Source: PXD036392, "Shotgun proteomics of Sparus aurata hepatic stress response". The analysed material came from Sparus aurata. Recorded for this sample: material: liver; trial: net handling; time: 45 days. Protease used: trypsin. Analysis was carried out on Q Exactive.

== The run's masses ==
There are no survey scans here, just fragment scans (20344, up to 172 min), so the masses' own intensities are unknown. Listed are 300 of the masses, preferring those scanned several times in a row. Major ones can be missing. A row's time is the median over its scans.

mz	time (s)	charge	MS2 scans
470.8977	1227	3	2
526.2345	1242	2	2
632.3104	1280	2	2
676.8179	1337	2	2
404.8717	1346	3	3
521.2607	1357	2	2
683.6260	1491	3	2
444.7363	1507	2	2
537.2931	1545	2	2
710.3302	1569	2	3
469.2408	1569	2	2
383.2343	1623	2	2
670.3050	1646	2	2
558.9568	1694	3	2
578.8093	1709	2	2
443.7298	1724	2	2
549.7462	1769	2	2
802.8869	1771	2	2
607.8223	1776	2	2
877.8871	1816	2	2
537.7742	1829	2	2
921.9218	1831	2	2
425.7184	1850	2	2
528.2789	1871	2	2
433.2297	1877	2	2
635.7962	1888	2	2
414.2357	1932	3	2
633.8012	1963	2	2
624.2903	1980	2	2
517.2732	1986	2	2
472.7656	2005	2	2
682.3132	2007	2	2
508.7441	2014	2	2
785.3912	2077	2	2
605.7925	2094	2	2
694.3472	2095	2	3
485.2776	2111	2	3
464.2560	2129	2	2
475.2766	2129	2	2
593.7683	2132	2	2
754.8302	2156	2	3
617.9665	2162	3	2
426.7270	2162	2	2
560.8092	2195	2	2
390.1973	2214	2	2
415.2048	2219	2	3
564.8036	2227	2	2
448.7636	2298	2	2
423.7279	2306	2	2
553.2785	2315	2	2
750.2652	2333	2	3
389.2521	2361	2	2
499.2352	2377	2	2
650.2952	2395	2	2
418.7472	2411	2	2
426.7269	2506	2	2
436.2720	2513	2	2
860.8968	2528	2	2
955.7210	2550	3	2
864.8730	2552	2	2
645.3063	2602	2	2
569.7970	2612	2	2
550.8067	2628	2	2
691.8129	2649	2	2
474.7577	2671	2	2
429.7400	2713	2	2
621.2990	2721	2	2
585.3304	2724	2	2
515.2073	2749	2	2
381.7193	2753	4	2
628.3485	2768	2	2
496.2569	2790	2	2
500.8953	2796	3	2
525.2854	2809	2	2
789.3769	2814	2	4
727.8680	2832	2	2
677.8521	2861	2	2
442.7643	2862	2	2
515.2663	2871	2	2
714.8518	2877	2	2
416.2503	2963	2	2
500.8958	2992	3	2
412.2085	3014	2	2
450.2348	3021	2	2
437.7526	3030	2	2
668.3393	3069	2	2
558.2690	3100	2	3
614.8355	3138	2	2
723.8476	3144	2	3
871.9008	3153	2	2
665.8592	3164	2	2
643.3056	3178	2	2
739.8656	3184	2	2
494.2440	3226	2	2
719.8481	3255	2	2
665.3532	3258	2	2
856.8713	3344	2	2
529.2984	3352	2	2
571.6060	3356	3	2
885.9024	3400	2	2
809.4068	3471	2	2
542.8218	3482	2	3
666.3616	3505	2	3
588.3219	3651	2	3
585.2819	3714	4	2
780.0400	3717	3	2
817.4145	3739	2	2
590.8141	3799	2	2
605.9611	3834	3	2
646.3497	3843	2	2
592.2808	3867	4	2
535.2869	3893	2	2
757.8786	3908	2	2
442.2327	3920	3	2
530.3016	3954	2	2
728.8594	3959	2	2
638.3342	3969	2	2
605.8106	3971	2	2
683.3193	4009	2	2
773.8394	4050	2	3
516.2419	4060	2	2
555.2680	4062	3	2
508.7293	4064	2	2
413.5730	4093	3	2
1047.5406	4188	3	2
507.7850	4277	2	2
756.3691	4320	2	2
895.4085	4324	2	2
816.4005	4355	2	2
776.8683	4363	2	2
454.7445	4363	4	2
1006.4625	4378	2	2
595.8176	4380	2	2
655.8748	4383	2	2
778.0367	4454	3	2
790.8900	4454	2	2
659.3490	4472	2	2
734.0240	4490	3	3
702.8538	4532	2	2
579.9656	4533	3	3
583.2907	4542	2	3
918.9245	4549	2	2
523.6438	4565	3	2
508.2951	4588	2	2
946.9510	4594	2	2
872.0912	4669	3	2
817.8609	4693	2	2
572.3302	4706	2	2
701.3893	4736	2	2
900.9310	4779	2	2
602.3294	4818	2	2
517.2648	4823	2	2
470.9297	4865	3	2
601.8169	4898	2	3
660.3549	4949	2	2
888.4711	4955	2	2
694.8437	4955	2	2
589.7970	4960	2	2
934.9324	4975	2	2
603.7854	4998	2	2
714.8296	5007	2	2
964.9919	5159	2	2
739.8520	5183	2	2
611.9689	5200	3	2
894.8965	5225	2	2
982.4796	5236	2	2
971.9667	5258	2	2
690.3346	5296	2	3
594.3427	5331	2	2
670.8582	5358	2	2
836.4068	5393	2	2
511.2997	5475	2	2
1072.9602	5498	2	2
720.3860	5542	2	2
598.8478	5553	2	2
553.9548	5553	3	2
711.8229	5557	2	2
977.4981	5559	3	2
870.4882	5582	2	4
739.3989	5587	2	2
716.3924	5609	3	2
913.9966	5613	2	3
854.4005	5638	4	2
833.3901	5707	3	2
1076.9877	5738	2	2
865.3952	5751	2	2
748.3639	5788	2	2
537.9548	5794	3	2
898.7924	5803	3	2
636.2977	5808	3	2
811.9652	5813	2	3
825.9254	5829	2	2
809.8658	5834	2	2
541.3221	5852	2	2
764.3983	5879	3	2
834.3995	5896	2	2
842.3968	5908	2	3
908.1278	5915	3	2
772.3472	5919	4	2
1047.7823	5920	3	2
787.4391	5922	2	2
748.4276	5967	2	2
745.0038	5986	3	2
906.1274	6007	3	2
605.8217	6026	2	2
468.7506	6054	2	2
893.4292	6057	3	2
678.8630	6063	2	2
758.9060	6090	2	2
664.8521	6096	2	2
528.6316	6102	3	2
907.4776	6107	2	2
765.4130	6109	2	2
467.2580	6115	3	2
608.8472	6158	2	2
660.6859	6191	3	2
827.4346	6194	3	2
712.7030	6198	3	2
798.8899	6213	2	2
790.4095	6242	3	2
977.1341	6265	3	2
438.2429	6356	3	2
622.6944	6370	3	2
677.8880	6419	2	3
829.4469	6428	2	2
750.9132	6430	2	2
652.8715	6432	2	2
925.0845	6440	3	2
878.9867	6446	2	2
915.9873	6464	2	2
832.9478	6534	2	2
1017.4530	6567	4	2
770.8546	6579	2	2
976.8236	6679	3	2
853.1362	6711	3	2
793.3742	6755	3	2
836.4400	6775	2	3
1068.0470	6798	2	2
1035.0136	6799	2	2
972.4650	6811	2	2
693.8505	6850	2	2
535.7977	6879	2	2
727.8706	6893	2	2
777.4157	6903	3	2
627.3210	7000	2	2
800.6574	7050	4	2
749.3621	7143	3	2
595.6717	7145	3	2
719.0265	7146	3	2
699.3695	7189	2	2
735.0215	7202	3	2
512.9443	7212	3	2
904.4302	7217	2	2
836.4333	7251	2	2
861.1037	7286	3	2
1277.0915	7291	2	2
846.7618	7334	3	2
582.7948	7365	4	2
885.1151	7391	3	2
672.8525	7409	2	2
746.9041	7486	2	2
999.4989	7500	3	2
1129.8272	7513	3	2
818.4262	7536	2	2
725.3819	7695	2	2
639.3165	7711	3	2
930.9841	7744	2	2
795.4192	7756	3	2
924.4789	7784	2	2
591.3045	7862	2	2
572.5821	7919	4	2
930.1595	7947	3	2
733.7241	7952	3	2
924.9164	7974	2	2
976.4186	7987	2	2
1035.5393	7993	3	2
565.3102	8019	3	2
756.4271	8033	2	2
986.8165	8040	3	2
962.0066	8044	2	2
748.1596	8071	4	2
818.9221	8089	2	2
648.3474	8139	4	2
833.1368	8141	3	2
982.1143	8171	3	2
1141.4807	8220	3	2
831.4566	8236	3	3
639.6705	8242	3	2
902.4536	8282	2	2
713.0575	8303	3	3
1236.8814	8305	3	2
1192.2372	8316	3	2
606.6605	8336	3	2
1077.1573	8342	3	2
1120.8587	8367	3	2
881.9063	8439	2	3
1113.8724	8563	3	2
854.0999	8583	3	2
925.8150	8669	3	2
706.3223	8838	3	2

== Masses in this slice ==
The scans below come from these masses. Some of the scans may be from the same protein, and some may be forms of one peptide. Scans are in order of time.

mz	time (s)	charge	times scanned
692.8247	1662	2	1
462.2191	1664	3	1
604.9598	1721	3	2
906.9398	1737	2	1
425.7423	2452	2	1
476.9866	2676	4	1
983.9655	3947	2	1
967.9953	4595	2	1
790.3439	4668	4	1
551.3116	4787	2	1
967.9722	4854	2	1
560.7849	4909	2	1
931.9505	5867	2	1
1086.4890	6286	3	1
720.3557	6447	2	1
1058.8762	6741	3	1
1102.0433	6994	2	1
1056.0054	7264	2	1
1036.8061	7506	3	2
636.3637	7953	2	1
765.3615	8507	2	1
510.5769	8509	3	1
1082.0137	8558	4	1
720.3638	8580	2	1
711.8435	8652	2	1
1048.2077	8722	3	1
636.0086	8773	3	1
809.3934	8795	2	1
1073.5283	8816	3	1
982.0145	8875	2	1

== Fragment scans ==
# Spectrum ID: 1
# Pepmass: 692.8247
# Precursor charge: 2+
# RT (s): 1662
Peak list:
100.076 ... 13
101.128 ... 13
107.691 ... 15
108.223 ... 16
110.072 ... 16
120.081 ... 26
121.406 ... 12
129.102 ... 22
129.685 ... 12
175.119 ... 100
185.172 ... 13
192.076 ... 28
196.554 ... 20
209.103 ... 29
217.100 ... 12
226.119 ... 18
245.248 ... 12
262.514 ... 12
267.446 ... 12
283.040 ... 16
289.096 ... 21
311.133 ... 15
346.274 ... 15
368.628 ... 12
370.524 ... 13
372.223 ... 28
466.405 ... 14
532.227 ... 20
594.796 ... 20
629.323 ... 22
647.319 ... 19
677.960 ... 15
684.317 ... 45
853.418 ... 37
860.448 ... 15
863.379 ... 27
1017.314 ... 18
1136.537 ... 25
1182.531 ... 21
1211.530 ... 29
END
Proposed sequence: C(+57.02)AGSRPAYFAER (strong)
Source protein: Annexin (ANXA1, A0A671W6F6)
Fragment matches:
  120.081 immonium F
  175.119 y1
  289.096 b3
  532.227 b5
  853.418 y7
  863.379 b8
  1136.537 y10-NH3

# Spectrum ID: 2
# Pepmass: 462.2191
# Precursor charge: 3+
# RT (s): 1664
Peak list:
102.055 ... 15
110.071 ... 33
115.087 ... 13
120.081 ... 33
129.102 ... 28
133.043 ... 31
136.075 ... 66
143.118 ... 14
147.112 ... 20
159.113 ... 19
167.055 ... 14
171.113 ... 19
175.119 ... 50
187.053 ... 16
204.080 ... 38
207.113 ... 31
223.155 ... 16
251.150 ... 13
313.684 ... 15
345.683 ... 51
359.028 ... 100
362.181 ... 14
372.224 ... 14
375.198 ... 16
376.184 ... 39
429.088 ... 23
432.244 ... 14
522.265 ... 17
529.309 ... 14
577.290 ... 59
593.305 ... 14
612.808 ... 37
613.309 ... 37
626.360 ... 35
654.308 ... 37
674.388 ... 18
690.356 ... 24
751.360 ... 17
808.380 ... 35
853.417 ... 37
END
Proposed sequence: C(+57.02)AGSRPAYFAER (very strong)
Source protein: Annexin (ANXA1, A0A671W6F6)
Fragment matches:
  102.055 immonium E
  120.081 immonium F
  133.043 a1
  136.075 immonium Y
  175.119 y1
  204.080 a2
  375.198 y3
  522.265 y4
  577.290 y10 2+
  612.808 y11 2+
  613.309 y11 2+ M+1
  853.417 y7

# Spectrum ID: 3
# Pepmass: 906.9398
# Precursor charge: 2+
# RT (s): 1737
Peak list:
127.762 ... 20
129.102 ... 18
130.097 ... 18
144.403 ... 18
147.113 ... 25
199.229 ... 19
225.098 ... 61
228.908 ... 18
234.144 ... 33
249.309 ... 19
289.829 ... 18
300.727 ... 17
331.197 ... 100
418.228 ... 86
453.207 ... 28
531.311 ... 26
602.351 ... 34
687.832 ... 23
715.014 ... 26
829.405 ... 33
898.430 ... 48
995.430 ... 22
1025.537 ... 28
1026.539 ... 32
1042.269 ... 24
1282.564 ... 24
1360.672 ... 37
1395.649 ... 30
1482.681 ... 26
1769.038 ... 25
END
Proposed sequence: HSLDTNNEGGSVAISPSK (strong)
Source protein: pancreatic elastase II (LOC115584397, A0A671X997)
Fragment matches:
  129.102 y1-H2O
  147.113 y1
  225.098 b2
  234.144 y2
  331.197 y3
  418.228 y4
  453.207 b4
  531.311 y5
  602.351 y6
  829.405 y17-H2O 2+
  898.430 p-NH3 2+
  1282.564 b13
  1360.672 y14
  1395.649 b14
  1482.681 b15

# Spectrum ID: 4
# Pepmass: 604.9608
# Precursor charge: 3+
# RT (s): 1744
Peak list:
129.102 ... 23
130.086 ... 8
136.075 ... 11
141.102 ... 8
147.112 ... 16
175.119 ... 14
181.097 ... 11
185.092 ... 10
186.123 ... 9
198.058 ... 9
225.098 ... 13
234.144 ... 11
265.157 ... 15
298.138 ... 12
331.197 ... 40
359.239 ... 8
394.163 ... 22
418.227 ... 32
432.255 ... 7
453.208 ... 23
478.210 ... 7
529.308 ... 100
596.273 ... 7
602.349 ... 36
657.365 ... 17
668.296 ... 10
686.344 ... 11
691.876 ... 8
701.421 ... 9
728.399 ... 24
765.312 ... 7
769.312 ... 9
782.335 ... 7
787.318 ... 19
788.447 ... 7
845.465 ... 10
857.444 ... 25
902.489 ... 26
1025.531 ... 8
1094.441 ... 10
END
Same neutral mass as scan 3, in a different charge state and at about the same time. Recurring here: that scan's b2, b4, y1, y2, y3, y4 and y6.
Proposed sequence: HSLDTNNEGGSVAISPSK (very strong)
Source protein: pancreatic elastase II (LOC115584397, A0A671X997)
Fragment matches:
  129.102 y1-H2O
  130.086 y1-NH3
  147.112 y1
  185.092 SP internal
  225.098 b2
  234.144 y2
  331.197 y3
  418.227 y4
  453.208 b4
  602.349 y6
  668.296 b6
  701.421 y7
  765.312 b7-NH3
  782.335 b7
  788.447 y8
  845.465 y9
  902.489 y10
  1094.441 b11-H2O

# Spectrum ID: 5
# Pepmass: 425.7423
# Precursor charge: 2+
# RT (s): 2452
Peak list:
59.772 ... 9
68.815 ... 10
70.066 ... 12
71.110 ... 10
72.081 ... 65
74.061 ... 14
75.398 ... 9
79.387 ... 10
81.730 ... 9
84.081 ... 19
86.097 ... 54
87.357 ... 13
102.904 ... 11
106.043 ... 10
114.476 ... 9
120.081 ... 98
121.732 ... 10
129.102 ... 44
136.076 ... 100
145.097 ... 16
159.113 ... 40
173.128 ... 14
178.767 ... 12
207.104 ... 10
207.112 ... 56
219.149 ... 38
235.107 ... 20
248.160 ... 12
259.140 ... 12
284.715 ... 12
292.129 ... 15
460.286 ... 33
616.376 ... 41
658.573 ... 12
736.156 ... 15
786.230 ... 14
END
Proposed sequence: AYGVALTR (weak)
Source protein: Transketolase (TKTL2, A0A671UQV0), if the peptide is right
Fragment matches:
  72.081 immonium V
  74.061 immonium T
  86.097 immonium L/I
  136.076 immonium Y
  207.112 a2
  235.107 b2
  259.140 y2-NH3
  292.129 b3
  460.286 y4
  616.376 y6

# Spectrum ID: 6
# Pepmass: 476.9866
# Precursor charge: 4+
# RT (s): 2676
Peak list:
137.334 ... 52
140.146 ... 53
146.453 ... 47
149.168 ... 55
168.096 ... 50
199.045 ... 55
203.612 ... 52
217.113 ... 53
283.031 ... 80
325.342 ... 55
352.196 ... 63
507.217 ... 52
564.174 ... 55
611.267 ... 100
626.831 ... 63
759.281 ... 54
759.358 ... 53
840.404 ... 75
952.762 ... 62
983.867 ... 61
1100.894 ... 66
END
Proposed sequence: TLHQEILDDTKGDYEK (weak)
Source protein: Annexin (ANXA1, A0A671W6F6), if the peptide is right
Fragment matches:
  352.196 b3
  611.267 y5
  840.404 y7

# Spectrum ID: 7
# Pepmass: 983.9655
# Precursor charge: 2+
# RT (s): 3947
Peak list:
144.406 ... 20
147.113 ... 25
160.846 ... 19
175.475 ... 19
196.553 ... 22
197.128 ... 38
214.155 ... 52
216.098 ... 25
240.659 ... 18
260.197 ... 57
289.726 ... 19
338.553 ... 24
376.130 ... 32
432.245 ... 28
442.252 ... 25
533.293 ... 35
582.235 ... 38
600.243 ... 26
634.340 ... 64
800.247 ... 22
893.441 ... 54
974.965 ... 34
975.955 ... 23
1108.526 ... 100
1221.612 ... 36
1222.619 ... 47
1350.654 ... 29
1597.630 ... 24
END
Proposed sequence: QLC(+57.02)NTEISQC(+57.02)VTTGDIK (very strong)
Source protein: Histamine N-methyltransferase (hnmt, A0A671XNE4)
Fragment matches:
  147.113 y1
  214.155 a2
  216.098 NT internal
  260.197 y2
  376.130 C(+57.02)NT internal
  432.245 y4
  533.293 y5
  600.243 b5-NH3
  634.340 y6
  893.441 y8
  974.965 p-H2O 2+
  1108.526 y10
  1221.612 y11
  1222.619 y11 M+1
  1350.654 y12

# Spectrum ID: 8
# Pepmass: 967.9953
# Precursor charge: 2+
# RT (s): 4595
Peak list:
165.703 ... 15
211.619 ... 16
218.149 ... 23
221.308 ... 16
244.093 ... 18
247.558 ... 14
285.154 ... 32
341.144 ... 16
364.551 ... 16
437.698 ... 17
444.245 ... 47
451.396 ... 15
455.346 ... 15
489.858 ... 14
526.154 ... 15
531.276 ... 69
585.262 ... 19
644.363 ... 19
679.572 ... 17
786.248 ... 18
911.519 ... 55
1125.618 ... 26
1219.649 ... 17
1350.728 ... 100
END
Proposed sequence: VNAGDQPGADVGPLISPEAK (strong)
Source protein: Methylmalonate-semialdehyde/malonate-semialdehyde dehydrogenase [acylating], mitochondrial (ALDH6A1, A0A671UE45) (or a close relative)
Fragment matches:
  218.149 y2
  244.093 DQ internal
  285.154 b3
  341.144 DQP internal
  444.245 y4
  531.276 y5
  585.262 b6
  644.363 y6
  911.519 y9
  1125.618 y11
  1350.728 y14

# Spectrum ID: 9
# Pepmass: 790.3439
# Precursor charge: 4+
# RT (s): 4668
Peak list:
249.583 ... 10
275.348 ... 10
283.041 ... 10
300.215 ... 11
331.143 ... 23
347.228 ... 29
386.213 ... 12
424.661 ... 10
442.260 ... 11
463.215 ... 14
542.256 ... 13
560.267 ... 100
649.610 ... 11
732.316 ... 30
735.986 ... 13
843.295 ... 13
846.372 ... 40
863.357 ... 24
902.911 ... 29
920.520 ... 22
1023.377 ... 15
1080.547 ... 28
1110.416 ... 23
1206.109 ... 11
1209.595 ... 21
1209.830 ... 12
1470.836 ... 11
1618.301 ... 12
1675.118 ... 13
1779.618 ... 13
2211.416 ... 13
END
Proposed sequence: no confident match

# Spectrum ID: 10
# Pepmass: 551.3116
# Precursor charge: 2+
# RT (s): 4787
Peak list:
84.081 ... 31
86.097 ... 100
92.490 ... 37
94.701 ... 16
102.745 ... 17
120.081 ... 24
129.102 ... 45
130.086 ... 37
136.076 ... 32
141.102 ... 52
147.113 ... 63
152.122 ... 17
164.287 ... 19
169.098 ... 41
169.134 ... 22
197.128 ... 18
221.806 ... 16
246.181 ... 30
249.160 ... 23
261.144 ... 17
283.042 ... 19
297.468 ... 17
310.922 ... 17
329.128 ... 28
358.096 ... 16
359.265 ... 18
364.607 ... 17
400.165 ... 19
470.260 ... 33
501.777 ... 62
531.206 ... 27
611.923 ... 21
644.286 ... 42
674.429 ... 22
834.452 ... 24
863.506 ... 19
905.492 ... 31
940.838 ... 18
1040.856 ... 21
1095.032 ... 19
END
Proposed sequence: VPAC(+57.02)AMLLVK (very strong)
Source protein: Methylmalonate-semialdehyde/malonate-semialdehyde dehydrogenase [acylating], mitochondrial (ALDH6A1, A0A671UE45)
Fragment matches:
  84.081 immonium K-NH3
  86.097 immonium L/I
  129.102 y1-H2O
  130.086 y1-NH3
  147.113 y1
  169.134 a2
  197.128 b2
  246.181 y2
  329.128 PAC(+57.02) internal
  359.265 y3
  400.165 PAC(+57.02)A internal
  501.777 y9 2+
  531.206 PAC(+57.02)AM internal
  644.286 PAC(+57.02)AML internal
  674.429 y6
  834.452 y7
  905.492 y8

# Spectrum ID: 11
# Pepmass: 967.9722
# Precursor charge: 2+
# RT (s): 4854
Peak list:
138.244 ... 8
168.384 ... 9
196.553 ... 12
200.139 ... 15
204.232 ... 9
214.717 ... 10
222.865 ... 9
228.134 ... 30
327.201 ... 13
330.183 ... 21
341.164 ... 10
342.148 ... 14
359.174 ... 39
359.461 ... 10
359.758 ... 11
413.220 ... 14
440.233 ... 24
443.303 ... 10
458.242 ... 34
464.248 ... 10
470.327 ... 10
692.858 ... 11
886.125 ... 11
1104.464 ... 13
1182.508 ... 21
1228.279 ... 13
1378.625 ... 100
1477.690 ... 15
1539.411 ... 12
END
Proposed sequence: QVMVVPVGPTC(+57.02)EEYAQK (strong)
Source protein: threonine--tRNA ligase (TARS1, A0A671XGP8)
Fragment matches:
  200.139 a2
  228.134 b2
  330.183 VMV internal
  341.164 b3-H2O
  342.148 b3-NH3
  359.174 b3
  440.233 b4-H2O
  458.242 b4
  1182.508 y10
  1378.625 y12
  1477.690 y13

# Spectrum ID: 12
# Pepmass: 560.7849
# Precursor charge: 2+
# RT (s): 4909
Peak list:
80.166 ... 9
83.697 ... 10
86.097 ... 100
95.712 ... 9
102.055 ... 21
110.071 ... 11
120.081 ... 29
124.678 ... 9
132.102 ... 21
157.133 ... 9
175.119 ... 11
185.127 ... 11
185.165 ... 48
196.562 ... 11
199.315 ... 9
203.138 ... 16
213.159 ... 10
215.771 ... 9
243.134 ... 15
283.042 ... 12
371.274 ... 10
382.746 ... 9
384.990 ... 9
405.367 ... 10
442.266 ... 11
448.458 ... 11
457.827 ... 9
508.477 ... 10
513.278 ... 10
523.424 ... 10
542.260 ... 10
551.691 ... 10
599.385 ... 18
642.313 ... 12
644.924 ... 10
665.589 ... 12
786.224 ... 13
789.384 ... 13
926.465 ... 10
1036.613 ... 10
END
Proposed sequence: QRIDEFEAL (strong)
Source protein: Ezrin b (EZR, A0A671VIE1)
Fragment matches:
  86.097 immonium L/I
  102.055 immonium E
  120.081 immonium F
  132.102 y1
  185.127 y2-H2O
  203.138 y2
  513.278 b4
  642.313 b5
  789.384 b6

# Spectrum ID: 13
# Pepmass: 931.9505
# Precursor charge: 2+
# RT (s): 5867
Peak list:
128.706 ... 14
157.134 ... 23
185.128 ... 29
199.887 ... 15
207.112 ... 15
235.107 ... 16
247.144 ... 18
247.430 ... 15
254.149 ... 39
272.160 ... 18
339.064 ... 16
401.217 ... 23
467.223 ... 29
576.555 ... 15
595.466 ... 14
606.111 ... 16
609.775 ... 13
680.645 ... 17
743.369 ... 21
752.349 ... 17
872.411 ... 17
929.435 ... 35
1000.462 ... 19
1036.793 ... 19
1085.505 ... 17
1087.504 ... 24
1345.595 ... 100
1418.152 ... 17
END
Proposed sequence: AISFVGSNSAGEYIYER (very strong)
Source protein: a variant or close relative of Methylmalonate-semialdehyde/malonate-semialdehyde dehydrogenase [acylating], mitochondrial (ALDH6A1, A0A671UE45)
Fragment matches:
  157.134 a2
  185.128 b2
  207.112 SF-CO internal
  235.107 SF internal
  247.144 FV internal
  254.149 b3-H2O
  272.160 b3
  401.217 b4-H2O
  467.223 y3
  743.369 y5
  872.411 y6
  929.435 y7
  1000.462 y8
  1087.504 y9
  1345.595 y12

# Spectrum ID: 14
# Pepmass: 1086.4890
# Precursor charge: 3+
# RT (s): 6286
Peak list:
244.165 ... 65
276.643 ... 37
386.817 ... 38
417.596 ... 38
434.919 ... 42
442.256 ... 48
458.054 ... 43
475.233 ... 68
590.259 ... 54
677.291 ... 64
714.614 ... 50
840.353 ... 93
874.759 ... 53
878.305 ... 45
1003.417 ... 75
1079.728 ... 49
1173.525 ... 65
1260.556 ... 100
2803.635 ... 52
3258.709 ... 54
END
Proposed sequence: EGAQTTIHC(+57.02)AVEESLQNESGLYYSDC(+57.02)APK (strong)
Source protein: Retinol dehydrogenase 12-like (LOC115587217, A0A671XJT4)
Fragment matches:
  244.165 y2
  475.233 y4
  590.259 y5
  677.291 y6
  840.353 y7
  1003.417 y8
  1173.525 y10
  1260.556 y11

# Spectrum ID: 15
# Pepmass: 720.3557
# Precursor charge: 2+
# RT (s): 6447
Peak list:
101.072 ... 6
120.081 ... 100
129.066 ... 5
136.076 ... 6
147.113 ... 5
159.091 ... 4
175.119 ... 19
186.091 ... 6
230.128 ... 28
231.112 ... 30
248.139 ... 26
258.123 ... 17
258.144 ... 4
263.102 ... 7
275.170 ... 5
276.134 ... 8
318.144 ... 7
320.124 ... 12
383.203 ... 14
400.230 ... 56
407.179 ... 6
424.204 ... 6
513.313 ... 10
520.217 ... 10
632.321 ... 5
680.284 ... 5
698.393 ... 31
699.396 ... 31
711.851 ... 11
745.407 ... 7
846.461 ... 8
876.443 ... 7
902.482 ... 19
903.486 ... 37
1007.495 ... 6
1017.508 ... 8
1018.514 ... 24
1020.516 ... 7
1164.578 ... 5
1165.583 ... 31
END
Proposed sequence: QFFDGFGQIPQR (very strong)
Source protein: UDP-glucuronosyltransferase (UGT1A1, A0A671XNX3)
Fragment matches:
  101.072 a1
  120.081 immonium F
  175.119 y1
  248.139 a2
  258.123 b2-H2O
  263.102 FD internal
  276.134 b2
  320.124 FDG internal
  383.203 y3-NH3
  400.230 y3
  513.313 y4
  520.217 b4-H2O
  698.393 y6
  902.482 y8
  1017.508 y9
  1164.578 y10

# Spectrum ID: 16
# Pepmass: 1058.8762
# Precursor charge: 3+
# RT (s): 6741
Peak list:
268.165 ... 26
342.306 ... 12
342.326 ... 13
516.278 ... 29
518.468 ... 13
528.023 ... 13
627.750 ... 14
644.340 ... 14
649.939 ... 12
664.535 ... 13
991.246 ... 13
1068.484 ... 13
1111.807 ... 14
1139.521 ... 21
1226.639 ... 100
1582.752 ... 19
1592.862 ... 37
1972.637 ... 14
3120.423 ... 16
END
Proposed sequence: ISNAHTIGC(+57.02)NAVSWAPAVVPGSLIDQPSGQK (weak)
Source protein: Protein SEC13 homolog (SEC13, A0A671U550), if the peptide is right
Fragment matches:
  268.165 PAV internal
  516.278 y5
  644.340 y6
  1068.484 b10
  1139.521 b11
  1226.639 y12
  1582.752 b15
  1592.862 y16

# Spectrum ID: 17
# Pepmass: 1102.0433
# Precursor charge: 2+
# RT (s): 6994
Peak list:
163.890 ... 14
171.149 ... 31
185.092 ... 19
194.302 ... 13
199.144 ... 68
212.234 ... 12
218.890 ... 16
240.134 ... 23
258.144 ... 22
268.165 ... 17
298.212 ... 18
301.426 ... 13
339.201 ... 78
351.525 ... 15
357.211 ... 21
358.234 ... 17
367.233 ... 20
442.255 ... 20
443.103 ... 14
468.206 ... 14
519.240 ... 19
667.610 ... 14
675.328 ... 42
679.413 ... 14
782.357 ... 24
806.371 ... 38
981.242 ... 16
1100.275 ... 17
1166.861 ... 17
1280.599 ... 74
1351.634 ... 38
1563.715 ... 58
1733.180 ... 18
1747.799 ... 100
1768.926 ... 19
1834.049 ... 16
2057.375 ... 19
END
Proposed sequence: VVVSAPSPDAPMFVMGVNEEK (strong)
Source protein: Glyceraldehyde-3-phosphate dehydrogenase (GAPDHS, A0A671WFH9)
Fragment matches:
  171.149 a2
  185.092 PS internal
  199.144 b2
  258.144 y2-H2O
  298.212 b3
  357.211 VVSA internal
  367.233 b4-H2O
  468.206 PSPDA internal
  519.240 y4
  675.328 y6
  782.357 y14 2+
  806.371 y7
  1280.599 y11
  1351.634 y12
  1563.715 y14
  1747.799 y16

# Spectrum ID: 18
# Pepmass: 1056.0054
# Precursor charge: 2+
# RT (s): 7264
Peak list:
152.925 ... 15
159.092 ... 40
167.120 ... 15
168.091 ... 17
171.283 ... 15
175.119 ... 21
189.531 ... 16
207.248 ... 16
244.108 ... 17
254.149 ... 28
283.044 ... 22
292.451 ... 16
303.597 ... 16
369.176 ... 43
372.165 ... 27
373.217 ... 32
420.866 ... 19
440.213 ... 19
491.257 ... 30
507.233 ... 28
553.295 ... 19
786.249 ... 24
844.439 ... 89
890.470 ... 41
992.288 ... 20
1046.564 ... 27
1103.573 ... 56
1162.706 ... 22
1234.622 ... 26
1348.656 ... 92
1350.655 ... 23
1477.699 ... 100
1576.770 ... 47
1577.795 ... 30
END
Proposed sequence: GAWGYVEGGMGGVSQAIASSAR (strong)
Source protein: Pyridine nucleotide-disulfide oxidoreductase domain-containing protein 2 (pyroxd2, A0A671VYA8)
Fragment matches:
  159.092 immonium W
  175.119 y1
  244.108 WG internal
  372.165 b4
  491.257 y5
  890.470 y9
  1046.564 y11
  1103.573 y12
  1234.622 y13
  1348.656 y15
  1477.699 y16
  1576.770 y17

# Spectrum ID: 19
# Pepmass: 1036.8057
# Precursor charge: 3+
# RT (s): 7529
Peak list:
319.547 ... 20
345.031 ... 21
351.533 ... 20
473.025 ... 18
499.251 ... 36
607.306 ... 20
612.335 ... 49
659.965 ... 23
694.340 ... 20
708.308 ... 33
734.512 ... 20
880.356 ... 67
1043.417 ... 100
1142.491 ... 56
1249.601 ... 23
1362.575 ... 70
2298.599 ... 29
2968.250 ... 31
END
Proposed sequence: ALADAGIPYSSIEQAC(+57.02)VGYVYGDSTC(+57.02)GQR (strong)
Source protein: Sterol carrier protein 2 (SCP2, A0A671V0N2)
Fragment matches:
  499.251 b6
  612.335 b7
  708.308 y6
  880.356 y8
  1043.417 y9
  1142.491 y10
  1362.575 y12

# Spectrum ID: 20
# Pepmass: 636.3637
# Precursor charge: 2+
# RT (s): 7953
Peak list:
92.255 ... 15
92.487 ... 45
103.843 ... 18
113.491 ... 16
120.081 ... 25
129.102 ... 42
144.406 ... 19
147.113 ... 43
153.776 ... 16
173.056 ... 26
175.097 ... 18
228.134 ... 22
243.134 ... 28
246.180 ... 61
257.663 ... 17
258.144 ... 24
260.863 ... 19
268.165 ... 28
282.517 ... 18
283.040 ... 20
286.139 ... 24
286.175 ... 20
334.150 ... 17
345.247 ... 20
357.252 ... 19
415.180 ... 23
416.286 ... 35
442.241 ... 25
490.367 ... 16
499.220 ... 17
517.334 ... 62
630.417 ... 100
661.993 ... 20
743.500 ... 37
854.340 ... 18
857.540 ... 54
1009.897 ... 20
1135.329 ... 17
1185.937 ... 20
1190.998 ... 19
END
Proposed sequence: GDIENLLTAVVK (very strong)
Source protein: Annexin (ANXA1, A0A671W6F6)
Fragment matches:
  129.102 y1-H2O
  147.113 y1
  173.056 b2
  228.134 NL internal
  243.134 IE internal
  246.180 y2
  258.144 a3
  268.165 LTA-H2O internal
  286.139 b3
  286.175 LTA internal
  345.247 y3
  415.180 b4
  416.286 y4
  517.334 y5
  630.417 y6
  743.500 y7
  857.540 y8

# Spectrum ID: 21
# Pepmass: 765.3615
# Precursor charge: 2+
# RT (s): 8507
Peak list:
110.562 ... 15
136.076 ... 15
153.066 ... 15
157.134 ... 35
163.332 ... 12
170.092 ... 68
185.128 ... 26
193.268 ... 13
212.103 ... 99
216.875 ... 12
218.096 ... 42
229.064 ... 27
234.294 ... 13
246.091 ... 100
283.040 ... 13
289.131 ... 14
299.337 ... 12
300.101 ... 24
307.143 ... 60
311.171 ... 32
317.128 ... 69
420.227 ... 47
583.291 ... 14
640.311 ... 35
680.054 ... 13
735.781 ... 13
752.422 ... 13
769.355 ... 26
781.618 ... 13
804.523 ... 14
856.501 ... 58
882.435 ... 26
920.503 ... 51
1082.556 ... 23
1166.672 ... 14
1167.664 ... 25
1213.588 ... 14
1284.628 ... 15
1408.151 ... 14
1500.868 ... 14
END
Proposed sequence: NMAMSLLEGYLC(+57.02)K (very strong)
Source protein: UDP-glucuronosyltransferase (UGT1A1, A0A671XNX3)
Fragment matches:
  136.076 immonium Y
  218.096 a2
  229.064 b2-NH3
  246.091 b2
  289.131 a3
  300.101 b3-NH3
  307.143 y2
  317.128 b3
  420.227 y3
  583.291 y4
  640.311 y5
  769.355 y6
  882.435 y7
  1082.556 y9
  1213.588 y10
  1284.628 y11

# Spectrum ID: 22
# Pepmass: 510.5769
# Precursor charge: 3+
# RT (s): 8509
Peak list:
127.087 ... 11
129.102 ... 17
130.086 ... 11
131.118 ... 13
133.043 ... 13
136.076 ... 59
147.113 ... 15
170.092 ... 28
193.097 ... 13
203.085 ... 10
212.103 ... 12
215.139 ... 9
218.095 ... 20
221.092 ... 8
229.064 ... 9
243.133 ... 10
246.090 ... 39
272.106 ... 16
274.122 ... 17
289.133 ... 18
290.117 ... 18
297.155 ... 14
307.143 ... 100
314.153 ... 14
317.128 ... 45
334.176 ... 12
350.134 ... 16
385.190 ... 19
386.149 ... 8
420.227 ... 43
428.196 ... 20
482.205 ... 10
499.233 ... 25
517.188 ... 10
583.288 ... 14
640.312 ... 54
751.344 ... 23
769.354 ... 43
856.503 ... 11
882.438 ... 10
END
Same neutral mass as scan 21, in a different charge state and at about the same time. The peaks in common include that scan's b2, b3, y2, y3, y4, y5, y6 and y7.
Proposed sequence: NMAMSLLEGYLC(+57.02)K (very strong)
Source protein: UDP-glucuronosyltransferase (UGT1A1, A0A671XNX3)
Fragment matches:
  129.102 y1-H2O
  130.086 y1-NH3
  133.043 immonium C(cam)
  136.076 immonium Y
  147.113 y1
  193.097 GY-CO internal
  203.085 MA internal
  215.139 LE-CO internal
  218.095 a2
  221.092 GY internal
  229.064 b2-NH3
  243.133 LE internal
  246.090 b2
  274.122 LC(+57.02) internal
  289.133 a3
  290.117 y2-NH3
  307.143 y2
  317.128 b3
  334.176 GYL internal
  350.134 EGY internal
  420.227 y3
  517.188 b5-H2O
  583.288 y4
  640.312 y5
  751.344 y6-H2O
  769.354 y6
  882.438 y7

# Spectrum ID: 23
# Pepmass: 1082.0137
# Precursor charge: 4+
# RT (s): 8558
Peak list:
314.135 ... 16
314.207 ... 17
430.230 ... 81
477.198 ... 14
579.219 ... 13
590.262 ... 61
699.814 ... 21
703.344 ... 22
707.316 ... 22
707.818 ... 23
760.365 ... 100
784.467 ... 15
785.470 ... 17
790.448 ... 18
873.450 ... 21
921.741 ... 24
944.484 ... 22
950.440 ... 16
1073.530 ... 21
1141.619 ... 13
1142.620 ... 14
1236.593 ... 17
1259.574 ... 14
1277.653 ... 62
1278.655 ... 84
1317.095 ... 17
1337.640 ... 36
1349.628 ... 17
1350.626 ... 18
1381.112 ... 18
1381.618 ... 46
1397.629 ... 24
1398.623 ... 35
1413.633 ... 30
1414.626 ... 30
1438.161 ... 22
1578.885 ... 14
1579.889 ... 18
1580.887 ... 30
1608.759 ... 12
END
Proposed sequence: C(+57.02)FEAAGLKPGDVDVVELHDC(+57.02)FSANELITYEALGLC(+57.02)PEGK selected as M+1 (strong)
Source protein: Sterol carrier protein 2 (SCP2, A0A671V0N2)
Fragment matches:
  430.230 y4
  579.219 b5
  590.262 y5
  703.344 y6
  760.365 y7
  873.450 y8
  944.484 y9
  1073.530 y10
  1236.593 y11
  1259.574 b23 2+
  1337.640 y12
  1381.112 b25 2+
  1381.618 b25 2+ M+1

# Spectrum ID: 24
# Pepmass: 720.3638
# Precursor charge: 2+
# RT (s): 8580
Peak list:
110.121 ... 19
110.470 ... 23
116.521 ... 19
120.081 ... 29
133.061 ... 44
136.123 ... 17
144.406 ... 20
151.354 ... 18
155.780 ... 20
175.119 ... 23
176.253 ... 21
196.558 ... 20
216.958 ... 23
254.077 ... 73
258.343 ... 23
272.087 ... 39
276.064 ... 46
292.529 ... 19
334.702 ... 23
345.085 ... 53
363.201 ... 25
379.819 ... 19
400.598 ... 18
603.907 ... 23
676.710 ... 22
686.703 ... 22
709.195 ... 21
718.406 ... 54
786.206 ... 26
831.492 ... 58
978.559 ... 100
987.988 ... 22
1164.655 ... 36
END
Proposed sequence: DC(+57.02)SVFIEILSTR (very strong)
Source protein: Annexin (ANXA1, A0A671W6F6)
Fragment matches:
  120.081 immonium F
  175.119 y1
  276.064 b2
  345.085 b3-H2O
  363.201 y3
  718.406 y6
  831.492 y7
  978.559 y8
  1164.655 y10

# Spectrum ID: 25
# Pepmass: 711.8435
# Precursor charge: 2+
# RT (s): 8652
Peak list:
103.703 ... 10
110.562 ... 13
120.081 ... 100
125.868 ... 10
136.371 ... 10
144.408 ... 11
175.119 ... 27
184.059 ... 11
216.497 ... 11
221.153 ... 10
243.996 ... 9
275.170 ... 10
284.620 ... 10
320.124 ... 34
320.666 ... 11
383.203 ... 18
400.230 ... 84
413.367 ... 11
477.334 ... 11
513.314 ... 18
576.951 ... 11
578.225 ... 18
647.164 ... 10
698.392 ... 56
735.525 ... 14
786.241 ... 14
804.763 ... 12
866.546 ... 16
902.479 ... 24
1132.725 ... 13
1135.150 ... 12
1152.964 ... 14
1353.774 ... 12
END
Against scan 15, this peptide measures about 17.02 Da lighter. The peaks in common include that scan's y1, y3, y4, y6 and y8.
Proposed sequence: (-17.03)-QFFDGFGQIPQR (very strong)
Source protein: UDP-glucuronosyltransferase (UGT1A1, A0A671XNX3)
Fragment matches:
  120.081 immonium F
  175.119 y1
  320.124 FDG internal
  383.203 y3-NH3
  400.230 y3
  513.314 y4
  578.225 b5
  698.392 y6
  902.479 y8

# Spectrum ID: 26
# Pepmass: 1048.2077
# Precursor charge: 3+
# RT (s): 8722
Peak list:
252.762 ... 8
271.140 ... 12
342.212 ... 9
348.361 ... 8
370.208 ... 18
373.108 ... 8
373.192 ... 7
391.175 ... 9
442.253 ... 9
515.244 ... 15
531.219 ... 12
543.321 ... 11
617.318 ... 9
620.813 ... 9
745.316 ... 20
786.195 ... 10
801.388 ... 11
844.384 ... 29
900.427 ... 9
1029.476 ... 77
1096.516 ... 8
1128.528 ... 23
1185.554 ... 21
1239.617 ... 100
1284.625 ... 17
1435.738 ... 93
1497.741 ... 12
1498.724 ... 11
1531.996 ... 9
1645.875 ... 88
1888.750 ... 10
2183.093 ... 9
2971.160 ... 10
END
Proposed sequence: YTHEVDVGQVGVNVPIPVPLPMFSFTGSR (strong)
Source protein: Methylmalonate-semialdehyde/malonate-semialdehyde dehydrogenase [acylating], mitochondrial (ALDH6A1, A0A671UE45)
Fragment matches:
  271.140 GVN internal
  370.208 VGVN internal
  531.219 b4
  745.316 b6
  801.388 y7
  844.384 b7
  1128.528 b10
  1185.554 b11
  1239.617 y11
  1284.625 b12
  1435.738 y13
  1497.741 b14
  1645.875 y15

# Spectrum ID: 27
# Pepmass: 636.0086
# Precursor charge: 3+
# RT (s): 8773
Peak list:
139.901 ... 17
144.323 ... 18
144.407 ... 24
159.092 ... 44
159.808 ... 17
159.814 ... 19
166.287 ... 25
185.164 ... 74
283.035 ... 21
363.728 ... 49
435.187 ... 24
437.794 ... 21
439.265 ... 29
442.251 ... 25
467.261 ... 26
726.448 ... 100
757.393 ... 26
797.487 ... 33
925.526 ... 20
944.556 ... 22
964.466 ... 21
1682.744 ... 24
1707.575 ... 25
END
Proposed sequence: VIFATDEWFAPAANLLK (weak)
Source protein: Allantoate amidinohydrolase (S4W3N7), if the peptide is right
Fragment matches:
  159.092 immonium W
  185.164 a2
  363.728 y7 2+
  435.187 FATD internal
  467.261 PAANL internal
  726.448 y7
  797.487 y8
  944.556 y9

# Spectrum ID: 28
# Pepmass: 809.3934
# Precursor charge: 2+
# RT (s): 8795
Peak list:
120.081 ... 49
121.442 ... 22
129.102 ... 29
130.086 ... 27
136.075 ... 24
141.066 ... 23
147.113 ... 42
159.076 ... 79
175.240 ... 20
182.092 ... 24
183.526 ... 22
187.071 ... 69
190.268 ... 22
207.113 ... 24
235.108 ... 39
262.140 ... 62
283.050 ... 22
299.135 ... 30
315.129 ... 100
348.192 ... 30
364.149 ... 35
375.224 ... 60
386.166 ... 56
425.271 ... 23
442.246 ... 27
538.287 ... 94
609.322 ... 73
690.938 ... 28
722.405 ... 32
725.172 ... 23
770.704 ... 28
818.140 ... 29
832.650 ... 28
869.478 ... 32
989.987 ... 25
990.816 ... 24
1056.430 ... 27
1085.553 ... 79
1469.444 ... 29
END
Proposed sequence: DAQAFSEFIAYLDK (very strong)
Source protein: Pyridine nucleotide-disulfide oxidoreductase domain-containing protein 2 (pyroxd2, A0A671VYA8)
Fragment matches:
  120.081 immonium F
  129.102 y1-H2O
  130.086 y1-NH3
  136.075 immonium Y
  147.113 y1
  159.076 a2
  187.071 b2
  207.113 FS-CO internal
  235.108 FS internal
  262.140 y2
  315.129 b3
  348.192 IAY internal
  364.149 FSE internal
  375.224 y3
  386.166 b4
  538.287 y4
  609.322 y5
  722.405 y6
  869.478 y7
  1085.553 y9

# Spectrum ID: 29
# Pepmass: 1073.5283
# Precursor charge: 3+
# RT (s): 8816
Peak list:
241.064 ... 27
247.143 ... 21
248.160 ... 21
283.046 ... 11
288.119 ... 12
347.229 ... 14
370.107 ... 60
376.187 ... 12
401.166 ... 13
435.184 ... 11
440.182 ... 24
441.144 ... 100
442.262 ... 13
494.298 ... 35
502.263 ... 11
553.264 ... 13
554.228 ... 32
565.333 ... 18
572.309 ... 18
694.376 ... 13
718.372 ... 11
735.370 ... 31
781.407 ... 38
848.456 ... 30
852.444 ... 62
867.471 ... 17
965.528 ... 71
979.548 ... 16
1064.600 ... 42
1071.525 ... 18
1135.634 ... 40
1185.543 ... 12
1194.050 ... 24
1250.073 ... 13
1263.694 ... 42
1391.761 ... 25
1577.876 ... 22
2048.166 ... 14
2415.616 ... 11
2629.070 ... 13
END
Proposed sequence: VFEYLTLLQC(+57.02)C(+57.02)PTSDGAGAAVLASEAFVTK (very strong)
Source protein: Sterol carrier protein 2 (SCP2, A0A671V0N2)
Fragment matches:
  247.143 b2
  248.160 y2
  288.119 ASE internal
  347.229 y3
  376.187 b3
  401.166 PTSD internal
  435.184 SEAF internal
  440.182 FEY internal
  494.298 y4
  553.264 FEYL internal
  565.333 y5
  694.376 y6
  735.370 b6-H2O
  781.407 y7
  848.456 b7-H2O
  852.444 y8
  965.528 y9
  979.548 b8
  1064.600 y10
  1135.634 y11
  1263.694 y13
  1391.761 y15

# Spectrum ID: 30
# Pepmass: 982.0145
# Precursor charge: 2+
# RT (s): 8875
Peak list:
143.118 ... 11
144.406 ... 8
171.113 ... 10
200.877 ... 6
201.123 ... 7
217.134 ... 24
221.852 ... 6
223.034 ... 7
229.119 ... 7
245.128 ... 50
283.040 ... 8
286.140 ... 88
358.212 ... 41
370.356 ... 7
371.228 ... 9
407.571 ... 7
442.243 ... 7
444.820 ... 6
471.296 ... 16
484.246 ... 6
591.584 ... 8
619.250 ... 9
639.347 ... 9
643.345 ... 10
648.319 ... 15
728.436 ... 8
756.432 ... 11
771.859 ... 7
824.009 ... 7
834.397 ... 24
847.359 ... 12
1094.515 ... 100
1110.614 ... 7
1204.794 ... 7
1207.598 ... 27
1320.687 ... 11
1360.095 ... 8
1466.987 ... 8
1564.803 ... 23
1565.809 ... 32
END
Proposed sequence: VADLPFILPYWGDIDTK (very strong)
Source protein: Isoamyl acetate-hydrolyzing esterase 1 homolog (IAH1, A0A671YQR7)
Fragment matches:
  143.118 a2
  171.113 b2
  201.123 DL-CO internal
  217.134 PF-CO internal
  229.119 DL internal
  245.128 PF internal
  286.140 b3
  358.212 LPF internal
  471.296 LPFI internal
  619.250 PYWGD internal
  643.345 b6
  648.319 y6
  728.436 a7
  756.432 b7
  834.397 y7
  1094.515 y9
  1207.598 y10
  1320.687 y11
  1564.803 y13
  1565.809 y13 M+1

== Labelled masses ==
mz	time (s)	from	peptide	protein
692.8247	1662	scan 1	C(+57.02)AGSRPAYFAER	ANXA1
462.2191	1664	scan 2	C(+57.02)AGSRPAYFAER	ANXA1
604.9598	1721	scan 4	HSLDTNNEGGSVAISPSK	pancreatic elastase II (A0A671X997)
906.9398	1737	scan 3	HSLDTNNEGGSVAISPSK	pancreatic elastase II (A0A671X997)
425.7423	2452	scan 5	AYGVALTR (only a guess)	TKTL2, if the peptide is right
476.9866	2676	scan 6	TLHQEILDDTKGDYEK (uncertain)	ANXA1, if the peptide is right
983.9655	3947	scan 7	QLC(+57.02)NTEISQC(+57.02)VTTGDIK	hnmt
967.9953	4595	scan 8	VNAGDQPGADVGPLISPEAK	ALDH6A1 (or a close relative)
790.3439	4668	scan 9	unknown	-
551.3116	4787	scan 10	VPAC(+57.02)AMLLVK	ALDH6A1
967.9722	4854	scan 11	QVMVVPVGPTC(+57.02)EEYAQK	TARS1
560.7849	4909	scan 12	QRIDEFEAL	EZR
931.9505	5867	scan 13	AISFVGSNSAGEYIYER	a variant or close relative of ALDH6A1
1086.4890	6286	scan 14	EGAQTTIHC(+57.02)AVEESLQNESGLYYSDC(+57.02)APK	Retinol dehydrogenase 12-like (A0A671XJT4)
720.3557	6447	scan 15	QFFDGFGQIPQR	UGT1A1
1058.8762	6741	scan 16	ISNAHTIGC(+57.02)NAVSWAPAVVPGSLIDQPSGQK (uncertain)	SEC13, if the peptide is right
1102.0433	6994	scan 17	VVVSAPSPDAPMFVMGVNEEK	GAPDHS
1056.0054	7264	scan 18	GAWGYVEGGMGGVSQAIASSAR	pyroxd2
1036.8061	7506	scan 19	ALADAGIPYSSIEQAC(+57.02)VGYVYGDSTC(+57.02)GQR	SCP2
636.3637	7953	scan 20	GDIENLLTAVVK	ANXA1
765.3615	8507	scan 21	NMAMSLLEGYLC(+57.02)K	UGT1A1
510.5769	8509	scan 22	NMAMSLLEGYLC(+57.02)K	UGT1A1
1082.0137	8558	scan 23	C(+57.02)FEAAGLKPGDVDVVELHDC(+57.02)FSANELITYEALGLC(+57.02)PEGK selected as M+1	SCP2
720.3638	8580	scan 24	DC(+57.02)SVFIEILSTR	ANXA1
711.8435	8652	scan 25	(-17.03)-QFFDGFGQIPQR	UGT1A1
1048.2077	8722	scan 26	YTHEVDVGQVGVNVPIPVPLPMFSFTGSR	ALDH6A1
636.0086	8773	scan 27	VIFATDEWFAPAANLLK (uncertain)	Allantoate amidinohydrolase (S4W3N7), if the peptide is right
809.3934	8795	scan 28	DAQAFSEFIAYLDK	pyroxd2
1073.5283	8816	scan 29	VFEYLTLLQC(+57.02)C(+57.02)PTSDGAGAAVLASEAFVTK	SCP2
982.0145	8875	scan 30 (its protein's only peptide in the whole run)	VADLPFILPYWGDIDTK	IAH1 (rests on one peptide)

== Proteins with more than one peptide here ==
- Scans 1, 2, 20 and 24: 3 peptides of Annexin (ANXA1, A0A671W6F6). These scans cover residues 241-252 and 282-305 of its 370 residues. Scan 6 may belong here too.
- Scans 8, 10, 13 and 26: 4 peptides of Methylmalonate-semialdehyde/malonate-semialdehyde dehydrogenase [acylating], mitochondrial (ALDH6A1, A0A671UE45) or of its close relatives.
- Scans 15, 21, 22 and 25: 2 peptides of UDP-glucuronosyltransferase (UGT1A1, A0A671XNX3). These scans cover residues 211-223 and 320-331 of its 528 residues.
- Scans 18 and 28: 2 peptides of Pyridine nucleotide-disulfide oxidoreductase domain-containing protein 2 (pyroxd2, A0A671VYA8). These scans cover residues 154-167 and 277-298 of its 578 residues.
- Scans 19, 23 and 29: 3 peptides of Sterol carrier protein 2 (SCP2, A0A671V0N2). These scans cover residues 66-94, 235-264 and 308-346 of its 565 residues.